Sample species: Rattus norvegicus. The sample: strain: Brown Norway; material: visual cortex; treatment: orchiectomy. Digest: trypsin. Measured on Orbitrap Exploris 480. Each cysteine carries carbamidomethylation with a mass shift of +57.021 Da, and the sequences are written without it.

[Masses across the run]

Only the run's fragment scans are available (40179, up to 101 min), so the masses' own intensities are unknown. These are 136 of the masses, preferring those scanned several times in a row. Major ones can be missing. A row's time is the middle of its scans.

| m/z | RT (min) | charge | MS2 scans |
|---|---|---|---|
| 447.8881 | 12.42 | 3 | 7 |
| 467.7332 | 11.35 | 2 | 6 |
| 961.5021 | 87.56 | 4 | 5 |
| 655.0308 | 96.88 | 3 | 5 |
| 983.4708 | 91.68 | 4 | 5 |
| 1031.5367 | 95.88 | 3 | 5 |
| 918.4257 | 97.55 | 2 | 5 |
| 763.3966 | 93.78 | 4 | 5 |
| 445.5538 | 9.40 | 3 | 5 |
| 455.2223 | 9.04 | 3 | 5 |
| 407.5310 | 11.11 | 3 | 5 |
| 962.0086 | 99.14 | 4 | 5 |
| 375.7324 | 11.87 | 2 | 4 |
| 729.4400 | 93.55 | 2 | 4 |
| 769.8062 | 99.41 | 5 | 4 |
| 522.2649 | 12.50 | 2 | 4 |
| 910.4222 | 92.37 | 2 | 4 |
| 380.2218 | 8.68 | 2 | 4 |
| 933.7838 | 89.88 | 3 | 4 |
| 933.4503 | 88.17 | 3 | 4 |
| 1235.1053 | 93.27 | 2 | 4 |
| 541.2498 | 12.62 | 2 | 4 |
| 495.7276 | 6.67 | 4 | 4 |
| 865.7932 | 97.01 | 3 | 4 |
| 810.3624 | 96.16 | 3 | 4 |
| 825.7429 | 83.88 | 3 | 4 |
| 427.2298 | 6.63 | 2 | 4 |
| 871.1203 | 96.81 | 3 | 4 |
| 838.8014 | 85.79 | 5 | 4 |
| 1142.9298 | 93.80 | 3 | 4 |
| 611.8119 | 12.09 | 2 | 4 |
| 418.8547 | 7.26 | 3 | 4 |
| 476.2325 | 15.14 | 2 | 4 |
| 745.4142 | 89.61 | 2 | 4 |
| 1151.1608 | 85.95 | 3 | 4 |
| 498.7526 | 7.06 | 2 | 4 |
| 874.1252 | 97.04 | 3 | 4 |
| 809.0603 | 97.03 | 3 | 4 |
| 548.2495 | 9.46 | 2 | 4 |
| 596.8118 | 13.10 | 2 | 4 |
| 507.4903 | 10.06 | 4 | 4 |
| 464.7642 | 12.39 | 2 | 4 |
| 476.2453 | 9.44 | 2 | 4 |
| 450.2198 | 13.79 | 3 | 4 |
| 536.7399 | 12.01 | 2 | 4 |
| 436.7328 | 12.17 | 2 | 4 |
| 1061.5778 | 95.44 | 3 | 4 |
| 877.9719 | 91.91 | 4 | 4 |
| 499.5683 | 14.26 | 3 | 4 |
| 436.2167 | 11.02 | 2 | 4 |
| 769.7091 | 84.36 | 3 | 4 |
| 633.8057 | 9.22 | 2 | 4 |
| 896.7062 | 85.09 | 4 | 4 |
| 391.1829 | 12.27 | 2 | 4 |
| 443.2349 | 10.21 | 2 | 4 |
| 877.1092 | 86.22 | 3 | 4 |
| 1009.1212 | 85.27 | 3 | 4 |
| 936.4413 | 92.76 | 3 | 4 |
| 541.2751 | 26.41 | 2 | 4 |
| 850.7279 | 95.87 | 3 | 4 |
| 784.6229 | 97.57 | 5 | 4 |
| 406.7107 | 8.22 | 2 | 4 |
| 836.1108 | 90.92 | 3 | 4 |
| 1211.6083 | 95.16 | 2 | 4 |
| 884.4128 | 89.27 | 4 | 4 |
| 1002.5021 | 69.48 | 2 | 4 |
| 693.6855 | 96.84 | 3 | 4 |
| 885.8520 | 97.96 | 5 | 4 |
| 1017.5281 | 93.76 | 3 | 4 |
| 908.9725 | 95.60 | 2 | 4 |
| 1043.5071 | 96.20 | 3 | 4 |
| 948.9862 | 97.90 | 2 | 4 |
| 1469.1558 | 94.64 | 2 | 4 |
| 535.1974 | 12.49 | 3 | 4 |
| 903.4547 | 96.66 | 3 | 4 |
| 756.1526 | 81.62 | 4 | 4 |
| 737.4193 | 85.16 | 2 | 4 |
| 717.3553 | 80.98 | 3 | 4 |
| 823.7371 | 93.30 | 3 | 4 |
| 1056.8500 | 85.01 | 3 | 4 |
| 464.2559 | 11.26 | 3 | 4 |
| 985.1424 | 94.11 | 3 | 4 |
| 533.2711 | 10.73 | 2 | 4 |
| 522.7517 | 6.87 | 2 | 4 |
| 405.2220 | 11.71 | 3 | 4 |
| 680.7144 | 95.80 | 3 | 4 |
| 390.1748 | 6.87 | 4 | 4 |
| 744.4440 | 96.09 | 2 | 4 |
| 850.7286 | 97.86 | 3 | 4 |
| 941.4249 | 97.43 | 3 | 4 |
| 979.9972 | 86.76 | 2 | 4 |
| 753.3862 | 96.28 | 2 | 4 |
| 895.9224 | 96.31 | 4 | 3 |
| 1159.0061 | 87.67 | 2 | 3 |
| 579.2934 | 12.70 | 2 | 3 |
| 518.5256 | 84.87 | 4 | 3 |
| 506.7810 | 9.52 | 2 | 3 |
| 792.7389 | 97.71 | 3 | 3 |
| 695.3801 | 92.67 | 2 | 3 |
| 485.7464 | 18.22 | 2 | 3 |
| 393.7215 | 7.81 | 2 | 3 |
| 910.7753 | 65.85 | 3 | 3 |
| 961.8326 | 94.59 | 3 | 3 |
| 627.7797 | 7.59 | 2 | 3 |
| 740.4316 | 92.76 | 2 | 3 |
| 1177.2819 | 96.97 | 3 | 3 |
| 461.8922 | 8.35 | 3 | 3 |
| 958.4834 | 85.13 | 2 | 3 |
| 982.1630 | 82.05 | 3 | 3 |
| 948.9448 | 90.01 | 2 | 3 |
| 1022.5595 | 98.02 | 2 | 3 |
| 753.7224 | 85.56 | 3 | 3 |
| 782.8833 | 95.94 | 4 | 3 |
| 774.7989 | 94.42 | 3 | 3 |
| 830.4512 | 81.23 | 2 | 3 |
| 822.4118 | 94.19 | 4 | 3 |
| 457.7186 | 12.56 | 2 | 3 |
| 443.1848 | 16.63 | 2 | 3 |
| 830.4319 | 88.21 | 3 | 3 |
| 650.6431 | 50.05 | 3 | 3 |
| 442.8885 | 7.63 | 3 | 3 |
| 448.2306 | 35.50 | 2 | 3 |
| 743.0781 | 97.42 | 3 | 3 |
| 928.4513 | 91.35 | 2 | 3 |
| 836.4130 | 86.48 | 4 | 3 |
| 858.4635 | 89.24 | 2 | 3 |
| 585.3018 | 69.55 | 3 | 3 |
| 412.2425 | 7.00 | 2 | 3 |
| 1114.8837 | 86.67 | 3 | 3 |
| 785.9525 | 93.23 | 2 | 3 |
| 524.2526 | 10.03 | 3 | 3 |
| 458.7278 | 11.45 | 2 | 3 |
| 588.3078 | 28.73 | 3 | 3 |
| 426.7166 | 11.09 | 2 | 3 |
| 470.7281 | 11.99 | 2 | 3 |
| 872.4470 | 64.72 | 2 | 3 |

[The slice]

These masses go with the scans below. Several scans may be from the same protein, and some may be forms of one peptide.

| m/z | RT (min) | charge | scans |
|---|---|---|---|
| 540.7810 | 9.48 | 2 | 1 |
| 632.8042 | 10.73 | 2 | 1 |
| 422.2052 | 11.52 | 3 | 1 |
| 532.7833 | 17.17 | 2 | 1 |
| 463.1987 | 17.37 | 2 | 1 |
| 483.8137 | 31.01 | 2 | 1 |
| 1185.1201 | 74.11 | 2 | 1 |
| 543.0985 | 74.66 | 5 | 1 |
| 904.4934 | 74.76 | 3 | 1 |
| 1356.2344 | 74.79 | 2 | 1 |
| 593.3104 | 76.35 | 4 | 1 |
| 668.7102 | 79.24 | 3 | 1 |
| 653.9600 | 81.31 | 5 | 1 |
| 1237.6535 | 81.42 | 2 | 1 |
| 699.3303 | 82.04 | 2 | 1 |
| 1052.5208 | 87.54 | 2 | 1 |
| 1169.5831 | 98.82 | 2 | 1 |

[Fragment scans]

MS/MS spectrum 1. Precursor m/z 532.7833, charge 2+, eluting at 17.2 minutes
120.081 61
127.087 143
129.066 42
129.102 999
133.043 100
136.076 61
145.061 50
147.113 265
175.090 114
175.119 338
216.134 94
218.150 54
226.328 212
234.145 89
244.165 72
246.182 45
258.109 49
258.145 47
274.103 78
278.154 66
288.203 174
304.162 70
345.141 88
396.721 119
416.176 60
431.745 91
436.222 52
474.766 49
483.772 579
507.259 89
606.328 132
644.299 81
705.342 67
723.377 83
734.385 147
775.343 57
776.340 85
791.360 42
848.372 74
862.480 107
Marked peaks: y(1) (147.113), y(2) (278.154), y(4) (436.222), y(5) (507.259), y(6) (606.328), y(7) (734.385), y(8) (862.480), y(8)++ (431.745), y(1)-H2O (129.102), a(2) (175.090)
Top hit: AMKQVAGTMK [99%]

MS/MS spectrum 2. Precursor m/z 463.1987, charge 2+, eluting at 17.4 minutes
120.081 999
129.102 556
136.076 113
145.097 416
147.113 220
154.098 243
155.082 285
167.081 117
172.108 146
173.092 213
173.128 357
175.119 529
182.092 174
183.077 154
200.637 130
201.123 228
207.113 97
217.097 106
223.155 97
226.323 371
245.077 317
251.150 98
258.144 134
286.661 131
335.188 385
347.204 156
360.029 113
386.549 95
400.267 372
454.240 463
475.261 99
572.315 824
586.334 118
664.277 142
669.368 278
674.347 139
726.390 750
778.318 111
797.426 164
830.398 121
Marked peaks: y(1) (147.113), y(6) (664.277), y(7) (778.318), y(1)-H2O (129.102), y(2)-H2O (258.144), immonium F (120.081)
Top hit: FNDGTDEK [90%]
Probable co-eluting peptide: QAGPPQATR (2+), giving y(1) (175.119), y(3) (347.204), y(4) (475.261), y(5) (572.315), y(6) (669.368), y(7) (726.390), y(8) (797.426)

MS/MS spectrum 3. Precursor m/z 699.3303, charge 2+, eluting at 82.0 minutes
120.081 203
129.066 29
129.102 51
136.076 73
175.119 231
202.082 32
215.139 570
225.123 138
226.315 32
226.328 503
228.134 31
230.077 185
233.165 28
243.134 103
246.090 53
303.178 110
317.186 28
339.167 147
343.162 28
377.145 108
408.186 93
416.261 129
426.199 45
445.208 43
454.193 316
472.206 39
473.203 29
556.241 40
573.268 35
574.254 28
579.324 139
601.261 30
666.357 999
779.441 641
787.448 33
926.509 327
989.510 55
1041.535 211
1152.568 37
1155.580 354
Marked peaks: y(1) (175.119), y(6) (787.448), y(8) (989.510), y(9) (1152.568), b(2) (246.090), immonium Y (136.076)
Top hit: MNYSDAIEWLR [90%]

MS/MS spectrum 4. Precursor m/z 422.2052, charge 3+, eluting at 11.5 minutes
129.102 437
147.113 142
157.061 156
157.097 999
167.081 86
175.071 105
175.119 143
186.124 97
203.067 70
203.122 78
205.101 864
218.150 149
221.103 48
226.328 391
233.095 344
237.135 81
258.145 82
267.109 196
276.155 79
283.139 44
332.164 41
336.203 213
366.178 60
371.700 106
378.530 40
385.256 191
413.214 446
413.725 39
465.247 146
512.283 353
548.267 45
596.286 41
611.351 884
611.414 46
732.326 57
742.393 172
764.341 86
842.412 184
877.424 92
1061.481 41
Marked peaks: y(1) (147.113), y(2) (218.150), y(5) (548.267), y(7) (764.341), y(8) (877.424), b(2) (203.067), y(1)-H2O (129.102), a(2) (175.071)
Top hit: SDGKISEQSDAK [90%]
Probable co-eluting peptide: TMVVHEK (2+), giving b(2) (233.095), y(2) (276.155), b(3) (332.164), y(3) (413.214), y(4) (512.283), y(5) (611.351), y(6) (742.393)

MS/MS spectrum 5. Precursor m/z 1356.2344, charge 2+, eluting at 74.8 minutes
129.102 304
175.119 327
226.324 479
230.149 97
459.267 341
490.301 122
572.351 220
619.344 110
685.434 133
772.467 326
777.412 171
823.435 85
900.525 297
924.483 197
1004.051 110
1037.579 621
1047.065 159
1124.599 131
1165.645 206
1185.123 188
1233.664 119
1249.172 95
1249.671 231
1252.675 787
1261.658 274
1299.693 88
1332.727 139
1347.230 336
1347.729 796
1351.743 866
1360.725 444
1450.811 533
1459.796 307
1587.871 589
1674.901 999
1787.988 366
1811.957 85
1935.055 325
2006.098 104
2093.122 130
Marked peaks: y(1) (175.119), y(4) (459.267), y(5) (572.351), y(6) (685.434), y(7) (772.467), y(8) (900.525), y(10) (1165.645), y(11) (1252.675), y(12) (1351.743), y(13) (1450.811), y(14) (1587.871), y(16) (1787.988), y(17) (1935.055), y(18) (2006.098), y(19) (2093.122), y(19)++ (1047.065), y(21)++ (1185.123), y(22)++ (1249.172), y(23)++ (1299.693), b(4) (490.301), b(5) (619.344), b(7) (777.412), b(8) (924.483), b(10) (1124.599), b(11) (1261.658), b(12) (1360.725), b(13) (1459.796), b(16) (1811.957), a(11) (1233.664), a(12) (1332.727), precursor-H2O++ (1347.230), precursor-NH3++ (1347.729), internal TK (230.149), y(22)++ M+1 (1249.671)
Top hit: ITKFESAFLSHVVSQHQSLLGNIR [99%]

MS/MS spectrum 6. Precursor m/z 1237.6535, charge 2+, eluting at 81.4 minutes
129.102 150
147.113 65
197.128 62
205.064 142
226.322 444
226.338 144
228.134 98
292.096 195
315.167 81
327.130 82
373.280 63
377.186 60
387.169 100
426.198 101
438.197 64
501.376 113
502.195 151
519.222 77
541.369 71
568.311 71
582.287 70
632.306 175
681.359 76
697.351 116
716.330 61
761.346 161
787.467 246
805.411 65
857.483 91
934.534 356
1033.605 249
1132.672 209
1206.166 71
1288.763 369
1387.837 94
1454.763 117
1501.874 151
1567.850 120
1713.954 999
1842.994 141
Marked peaks: y(1) (147.113), y(3) (373.280), y(4) (501.376), y(7) (787.467), y(8) (934.534), y(9) (1033.605), y(10) (1132.672), y(12) (1288.763), y(13) (1387.837), y(14) (1501.874), y(16) (1713.954), y(16)++ (857.483), y(17) (1842.994), b(2) (205.064), b(3) (292.096), b(5) (519.222), b(6) (632.306), b(7) (761.346), y(1)-H2O (129.102), b(4)-H2O (387.169), b(5)-NH3 (502.195), b(6)-CH4SO (568.311), b(7)-CH4SO (697.351), internal LN (228.134), internal SLN (315.167), internal PDN (327.130), internal PDNV (426.198), internal PDNVGV (582.287)
Top hit: GM[Oxidation]SLNLEPDNVGVVVFGNDKLIK [99%]

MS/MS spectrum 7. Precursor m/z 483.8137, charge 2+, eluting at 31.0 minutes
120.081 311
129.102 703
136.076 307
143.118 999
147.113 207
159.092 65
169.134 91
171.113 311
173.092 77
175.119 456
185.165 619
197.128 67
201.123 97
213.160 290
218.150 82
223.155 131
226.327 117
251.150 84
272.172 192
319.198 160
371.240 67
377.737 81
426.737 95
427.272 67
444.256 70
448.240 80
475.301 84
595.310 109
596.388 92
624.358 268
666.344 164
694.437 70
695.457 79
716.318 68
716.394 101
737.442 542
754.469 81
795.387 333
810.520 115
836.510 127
Marked peaks: y(1) (175.119), y(2) (272.172), y(3) (371.240), y(6) (754.469), y(6)++ (377.737), y(7)++ (427.272), b(2) (213.160), b(5) (596.388), b(6) (695.457), y(5)-NH3 (624.358), y(6)-NH3 (737.442), y(7)-NH3 (836.510), a(2) (185.165), precursor-NH3++ (475.301)
Top hit: LVINRVPR [99%]
Probable co-eluting peptide: AVEAFETAK (2+), giving y(1) (147.113), b(2) (171.113), y(2) (218.150), y(3) (319.198), y(4) (448.240), y(5) (595.310), y(6) (666.344), y(7) (795.387)

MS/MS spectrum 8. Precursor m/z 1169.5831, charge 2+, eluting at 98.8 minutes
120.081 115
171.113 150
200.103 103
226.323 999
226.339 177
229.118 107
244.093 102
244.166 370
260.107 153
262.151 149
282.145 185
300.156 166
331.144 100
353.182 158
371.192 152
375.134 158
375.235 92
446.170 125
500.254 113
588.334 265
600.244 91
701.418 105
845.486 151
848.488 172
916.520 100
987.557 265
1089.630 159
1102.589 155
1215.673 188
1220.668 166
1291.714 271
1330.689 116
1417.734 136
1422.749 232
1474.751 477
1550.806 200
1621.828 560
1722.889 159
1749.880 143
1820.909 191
Marked peaks: y(2) (262.151), y(3) (375.235), y(7) (845.486), y(8) (916.520), y(9) (987.557), y(10) (1102.589), y(11) (1215.673), y(12) (1330.689), y(13) (1417.734), y(14) (1474.751), y(15) (1621.828), y(16) (1749.880), y(17) (1820.909), b(2) (229.118), b(3) (300.156), b(4) (371.192), b(3)-H2O (282.145), b(4)-H2O (353.182), b(5)-H2O (500.254), internal VA (171.113), internal AQ (200.103), immonium F (120.081)
Top hit: EVAAFAQFGSDLDAATQQLLSR [99%]

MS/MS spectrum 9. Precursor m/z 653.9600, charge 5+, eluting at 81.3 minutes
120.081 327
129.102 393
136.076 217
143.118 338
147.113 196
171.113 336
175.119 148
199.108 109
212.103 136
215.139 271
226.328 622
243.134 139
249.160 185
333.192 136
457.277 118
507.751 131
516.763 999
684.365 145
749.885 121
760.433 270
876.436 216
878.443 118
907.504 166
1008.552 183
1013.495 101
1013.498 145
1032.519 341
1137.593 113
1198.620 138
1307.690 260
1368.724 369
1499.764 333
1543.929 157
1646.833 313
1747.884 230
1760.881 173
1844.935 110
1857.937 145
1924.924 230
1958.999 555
Marked peaks: y(1) (175.119), y(27)+++ (1008.552), b(2) (243.134), a(2) (215.139), immonium F (120.081)
Top hit: LEPSKITKFESAFLSHVVSQHQSLLGNIR [60%]

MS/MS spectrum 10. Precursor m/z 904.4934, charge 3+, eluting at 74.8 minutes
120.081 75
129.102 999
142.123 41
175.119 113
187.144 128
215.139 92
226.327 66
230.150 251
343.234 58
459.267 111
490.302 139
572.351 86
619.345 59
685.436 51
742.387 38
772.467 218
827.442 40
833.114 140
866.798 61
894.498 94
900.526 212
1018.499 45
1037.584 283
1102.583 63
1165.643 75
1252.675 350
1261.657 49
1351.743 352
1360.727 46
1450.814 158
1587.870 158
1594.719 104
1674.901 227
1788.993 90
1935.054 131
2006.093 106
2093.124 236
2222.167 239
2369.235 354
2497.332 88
The same neutral mass as scan 5, at another charge and at about the same time. Recurring here: scan 5's y(10), y(11), y(12), y(13), y(14), y(17), y(18) and y(19).
Marked peaks: y(1) (175.119), y(4) (459.267), y(5) (572.351), y(6) (685.436), y(7) (772.467), y(8) (900.526), y(10) (1165.643), y(11) (1252.675), y(12) (1351.743), y(13) (1450.814), y(14) (1587.870), y(16)++ (894.498), y(17) (1935.054), y(18) (2006.093), y(19) (2093.124), y(20) (2222.167), y(21) (2369.235), y(22) (2497.332), y(22)+++ (833.114), y(23)+++ (866.798), b(2) (215.139), b(3) (343.234), b(4) (490.302), b(5) (619.345), b(11) (1261.657), b(12) (1360.727), y(20)-H2O++ (1102.583), a(2) (187.144), internal TK (230.150), immonium F (120.081)
Top hit: ITKFESAFLSHVVSQHQSLLGNIR [99%]

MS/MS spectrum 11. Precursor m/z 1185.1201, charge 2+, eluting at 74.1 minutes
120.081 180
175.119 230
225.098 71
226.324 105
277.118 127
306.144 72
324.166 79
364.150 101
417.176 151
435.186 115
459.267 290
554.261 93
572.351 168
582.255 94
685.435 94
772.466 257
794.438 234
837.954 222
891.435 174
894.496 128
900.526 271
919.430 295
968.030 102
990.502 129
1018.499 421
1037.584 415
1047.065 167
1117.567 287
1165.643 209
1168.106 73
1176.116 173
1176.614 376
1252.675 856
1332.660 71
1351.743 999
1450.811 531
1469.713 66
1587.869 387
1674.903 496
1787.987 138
Compared with scan 5, this peptide measures about 342.23 Da lighter. The peaks in common include scan 5's y(8), y(10), y(11), y(12), y(13), y(14), y(16) and y(19)++. Moved by the same mass: scan 5's b(5) to 277.118 (b(2) here), b(7) to 435.186 (b(4) here), b(8) to 582.255 (b(5) here), b(11) to 919.430 (b(8) here), b(12) to 1018.499 (b(9) here).
Marked peaks: y(1) (175.119), y(4) (459.267), y(5) (572.351), y(6) (685.435), y(7) (772.466), y(8) (900.526), y(9) (1037.584), y(10) (1165.643), y(11) (1252.675), y(12) (1351.743), y(13) (1450.811), y(14) (1587.869), y(14)++ (794.438), y(15) (1674.903), y(15)++ (837.954), y(16) (1787.987), y(16)++ (894.496), y(17)++ (968.030), y(19)++ (1047.065), b(2) (277.118), b(3) (364.150), b(4) (435.186), b(5) (582.255), b(8) (919.430), b(9) (1018.499), b(10) (1117.567), b(12) (1332.660), b(13) (1469.713), b(4)-H2O (417.176), a(5) (554.261), a(8) (891.435), a(9) (990.502), precursor-H2O++ (1176.116), precursor-NH3++ (1176.614), internal SH (225.098), internal SAF (306.144), internal SHV (324.166), immonium F (120.081)
Top hit: FESAFLSHVVSQHQSLLGNIR [99%]

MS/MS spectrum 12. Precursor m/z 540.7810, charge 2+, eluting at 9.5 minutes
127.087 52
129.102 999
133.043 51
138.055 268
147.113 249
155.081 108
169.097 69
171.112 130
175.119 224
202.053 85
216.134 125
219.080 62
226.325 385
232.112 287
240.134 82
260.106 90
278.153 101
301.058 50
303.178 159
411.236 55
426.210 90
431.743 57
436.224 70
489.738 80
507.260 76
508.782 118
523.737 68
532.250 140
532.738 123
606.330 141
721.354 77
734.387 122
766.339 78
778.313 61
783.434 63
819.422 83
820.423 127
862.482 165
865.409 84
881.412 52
Against scan 1, this peptide measures about 16.00 Da heavier. Recurring here: that scan's y(1), y(2), y(4), y(5), y(6), y(7), y(8) and y(8)++.
Marked peaks: y(1) (147.113), y(2) (278.153), y(4) (436.224), y(5) (507.260), y(6) (606.330), y(7) (734.387), y(8) (862.482), y(8)++ (431.743), b(2) (219.080), y(1)-H2O (129.102), b(2)-CH4SO (155.081), b(4)-CH4SO (411.236), precursor-CH4SO++ (508.782)
Top hit: AM[Oxidation]KQVAGTMK [99%]

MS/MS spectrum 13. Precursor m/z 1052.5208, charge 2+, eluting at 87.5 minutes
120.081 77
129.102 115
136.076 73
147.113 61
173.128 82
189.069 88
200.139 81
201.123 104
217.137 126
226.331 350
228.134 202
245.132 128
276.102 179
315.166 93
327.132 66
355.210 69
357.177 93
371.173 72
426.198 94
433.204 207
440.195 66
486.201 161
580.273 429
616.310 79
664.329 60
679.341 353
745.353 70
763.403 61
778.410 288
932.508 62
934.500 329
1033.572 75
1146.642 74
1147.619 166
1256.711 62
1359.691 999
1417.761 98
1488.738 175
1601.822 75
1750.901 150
Marked peaks: y(1) (147.113), y(4) (433.204), y(5) (580.273), y(6) (679.341), y(7) (778.410), y(9) (934.500), y(10) (1033.572), y(11) (1147.619), y(13) (1359.691), y(14) (1488.738), y(15) (1601.822), b(2) (189.069), b(3) (276.102), b(6) (616.310), b(7) (745.353), y(1)-H2O (129.102), b(4)-H2O (371.173), b(5)-NH3 (486.201), internal SL-CO (173.128), internal LN-CO (200.139), internal SL (201.123), internal LN (228.134), internal SLN (315.166), internal PDN (327.132), internal NLE (357.177), internal PDNV (426.198), immonium F (120.081)
Top hit: GMSLNLEPDNVGVVVFGNDK [99%]

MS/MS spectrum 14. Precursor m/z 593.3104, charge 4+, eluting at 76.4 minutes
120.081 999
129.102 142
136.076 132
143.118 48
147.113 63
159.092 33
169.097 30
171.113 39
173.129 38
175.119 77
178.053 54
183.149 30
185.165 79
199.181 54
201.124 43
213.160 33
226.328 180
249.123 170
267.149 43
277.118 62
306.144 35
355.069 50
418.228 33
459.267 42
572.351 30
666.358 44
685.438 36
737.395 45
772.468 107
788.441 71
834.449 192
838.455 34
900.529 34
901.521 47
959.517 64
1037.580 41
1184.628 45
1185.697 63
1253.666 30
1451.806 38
Compared with scan 11, the neutral mass is about 0.99 Da heavier. The peaks in common include scan 11's b(2), y(1), y(4), y(5), y(6), y(7), y(8) and y(9). Moved by the same mass, divided by the ion's charge: scan 11's y(11) to 1253.666, y(13) to 1451.806, y(15)++ to 838.455.
Marked peaks: y(1) (175.119), y(4) (459.267), y(5) (572.351), y(6) (685.438), y(7) (772.468), y(8) (900.529), y(9) (1037.580), y(11) (1253.666), y(13) (1451.806), y(15)++ (838.455), b(2) (277.118), y(17)-H2O++ (959.517), a(2) (249.123), internal LG-CO (143.118), internal LG (171.113), internal LS-CO (173.129), internal LS (201.124), internal SAF (306.144), immonium F (120.081)
Top hit: FESAFLSHVVSQ[Deamidated]HQSLLGNIR [85%]; alternatively FESAFLSHVVSQHQ[Deamidated]SLLGNIR [10%]
The fragments leave the site open.

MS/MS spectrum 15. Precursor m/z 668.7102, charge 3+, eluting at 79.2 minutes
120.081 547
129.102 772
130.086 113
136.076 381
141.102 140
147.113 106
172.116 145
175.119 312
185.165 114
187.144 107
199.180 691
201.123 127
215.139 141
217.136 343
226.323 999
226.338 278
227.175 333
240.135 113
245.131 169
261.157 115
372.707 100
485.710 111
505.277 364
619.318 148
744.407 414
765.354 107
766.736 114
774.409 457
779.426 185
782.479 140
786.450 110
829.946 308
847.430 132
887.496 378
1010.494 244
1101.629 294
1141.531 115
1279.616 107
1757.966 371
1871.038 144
Marked peaks: y(1) (147.113), y(4) (505.277), y(5) (619.318), y(7) (847.430), y(8) (1010.494), b(8) (782.479), y(1)-H2O (129.102), y(1)-NH3 (130.086), a(2) (185.165), immonium F (120.081), immonium Y (136.076)
Top hit: VLKSPVASIVYDLNPNFK [90%]

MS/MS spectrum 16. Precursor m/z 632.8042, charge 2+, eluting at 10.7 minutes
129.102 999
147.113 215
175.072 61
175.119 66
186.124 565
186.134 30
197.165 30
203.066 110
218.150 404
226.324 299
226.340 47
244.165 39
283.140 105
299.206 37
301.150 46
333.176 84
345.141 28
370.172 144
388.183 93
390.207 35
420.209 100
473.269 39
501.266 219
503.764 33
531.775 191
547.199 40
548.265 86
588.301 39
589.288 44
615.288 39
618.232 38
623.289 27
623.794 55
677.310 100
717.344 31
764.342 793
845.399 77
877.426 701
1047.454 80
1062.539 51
Same neutral mass as scan 4, at another charge. The peaks in common include scan 4's b(2), y(1), y(2), y(5), y(7) and y(8).
Marked peaks: y(1) (147.113), y(2) (218.150), y(3) (333.176), y(4) (420.209), y(5) (548.265), y(6) (677.310), y(7) (764.342), y(8) (877.426), y(10) (1062.539), y(10)++ (531.775), y(11)++ (589.288), b(2) (203.066), b(4) (388.183), b(5) (501.266), b(6) (588.301), b(7) (717.344), b(8) (845.399), b(10) (1047.454), y(1)-H2O (129.102), b(4)-H2O (370.172), a(2) (175.072), a(5) (473.269), precursor-H2O++ (623.794), internal GK (186.124), internal GKI (299.206), internal DGK (301.150), internal SEQ (345.141)
Top hit: SDGKISEQSDAK [99%]

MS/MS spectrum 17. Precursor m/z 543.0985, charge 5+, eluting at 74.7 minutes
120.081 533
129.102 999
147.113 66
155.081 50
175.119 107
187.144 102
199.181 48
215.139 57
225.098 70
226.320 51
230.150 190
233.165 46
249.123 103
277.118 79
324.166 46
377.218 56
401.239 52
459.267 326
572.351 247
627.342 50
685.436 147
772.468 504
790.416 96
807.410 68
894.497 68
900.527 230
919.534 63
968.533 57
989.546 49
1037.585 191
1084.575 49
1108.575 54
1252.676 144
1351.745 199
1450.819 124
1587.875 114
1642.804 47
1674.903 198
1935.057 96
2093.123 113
Same neutral mass as scan 5, in a different charge state and at about the same time. Shared peaks include that scan's y(7), y(8), y(11), y(12), y(13), y(14), y(17) and y(19).
Marked peaks: y(1) (175.119), y(4) (459.267), y(5) (572.351), y(6) (685.436), y(7) (772.468), y(8) (900.527), y(11) (1252.676), y(12) (1351.745), y(13) (1450.819), y(14) (1587.875), y(16)++ (894.497), y(17) (1935.057), y(19) (2093.123), y(21)+++ (790.416), b(2) (215.139), a(2) (187.144), internal SH (225.098), internal TK (230.150), internal FE-CO (249.123), internal FE (277.118), internal SHV (324.166), internal TKF (377.218), immonium F (120.081)
Top hit: ITKFESAFLSHVVSQHQSLLGNIR [99%]

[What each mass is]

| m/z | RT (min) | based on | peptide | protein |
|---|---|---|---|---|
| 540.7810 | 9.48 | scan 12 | AM[Oxidation]KQVAGTMK | Atp5f1a |
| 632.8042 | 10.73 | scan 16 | SDGKISEQSDAK | Atp5f1a |
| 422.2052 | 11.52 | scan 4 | SDGKISEQSDAK | Atp5f1a |
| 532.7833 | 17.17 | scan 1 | AMKQVAGTMK | Atp5f1a |
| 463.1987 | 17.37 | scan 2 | FNDGTDEK | Atp5f1a |
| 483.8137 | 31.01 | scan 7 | LVINRVPR | Eipr1 |
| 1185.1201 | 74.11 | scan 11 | FESAFLSHVVSQHQSLLGNIR | Atp5f1a |
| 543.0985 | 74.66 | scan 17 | ITKFESAFLSHVVSQHQSLLGNIR | Atp5f1a |
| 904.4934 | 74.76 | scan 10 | ITKFESAFLSHVVSQHQSLLGNIR | Atp5f1a |
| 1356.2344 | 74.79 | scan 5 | ITKFESAFLSHVVSQHQSLLGNIR | Atp5f1a |
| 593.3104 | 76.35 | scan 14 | FESAFLSHVVSQ[Deamidated]HQSLLGNIR (site uncertain) | Atp5f1a |
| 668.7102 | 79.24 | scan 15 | VLKSPVASIVYDLNPNFK | Nars1 |
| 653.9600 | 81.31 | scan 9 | LEPSKITKFESAFLSHVVSQHQSLLGNIR (uncertain) | Atp5f1a, if the peptide is right |
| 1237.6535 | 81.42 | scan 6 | GM[Oxidation]SLNLEPDNVGVVVFGNDKLIK | Atp5f1a |
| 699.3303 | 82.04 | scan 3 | MNYSDAIEWLR | Nars1 |
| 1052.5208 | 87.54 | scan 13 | GMSLNLEPDNVGVVVFGNDK | Atp5f1a |
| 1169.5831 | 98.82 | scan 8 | EVAAFAQFGSDLDAATQQLLSR | Atp5f1a |

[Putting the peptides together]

- Scans 1, 2, 4, 5, 6, 8, 10, 11, 12, 13, 14, 16 and 17: 8 peptides of ATP synthase F(1) complex subunit alpha, mitochondrial (Atp5f1a, P15999). These scans cover residues 104-126, 232-239, 425-434, 442-463 and 504-539 of its 553 residues. Scan 9 may belong here too.
- Scans 3 and 15: 2 peptides of Asparagine--tRNA ligase, cytoplasmic (Nars1, F1LPV0). These scans cover residues 376-393 and 402-412 of its 559 residues.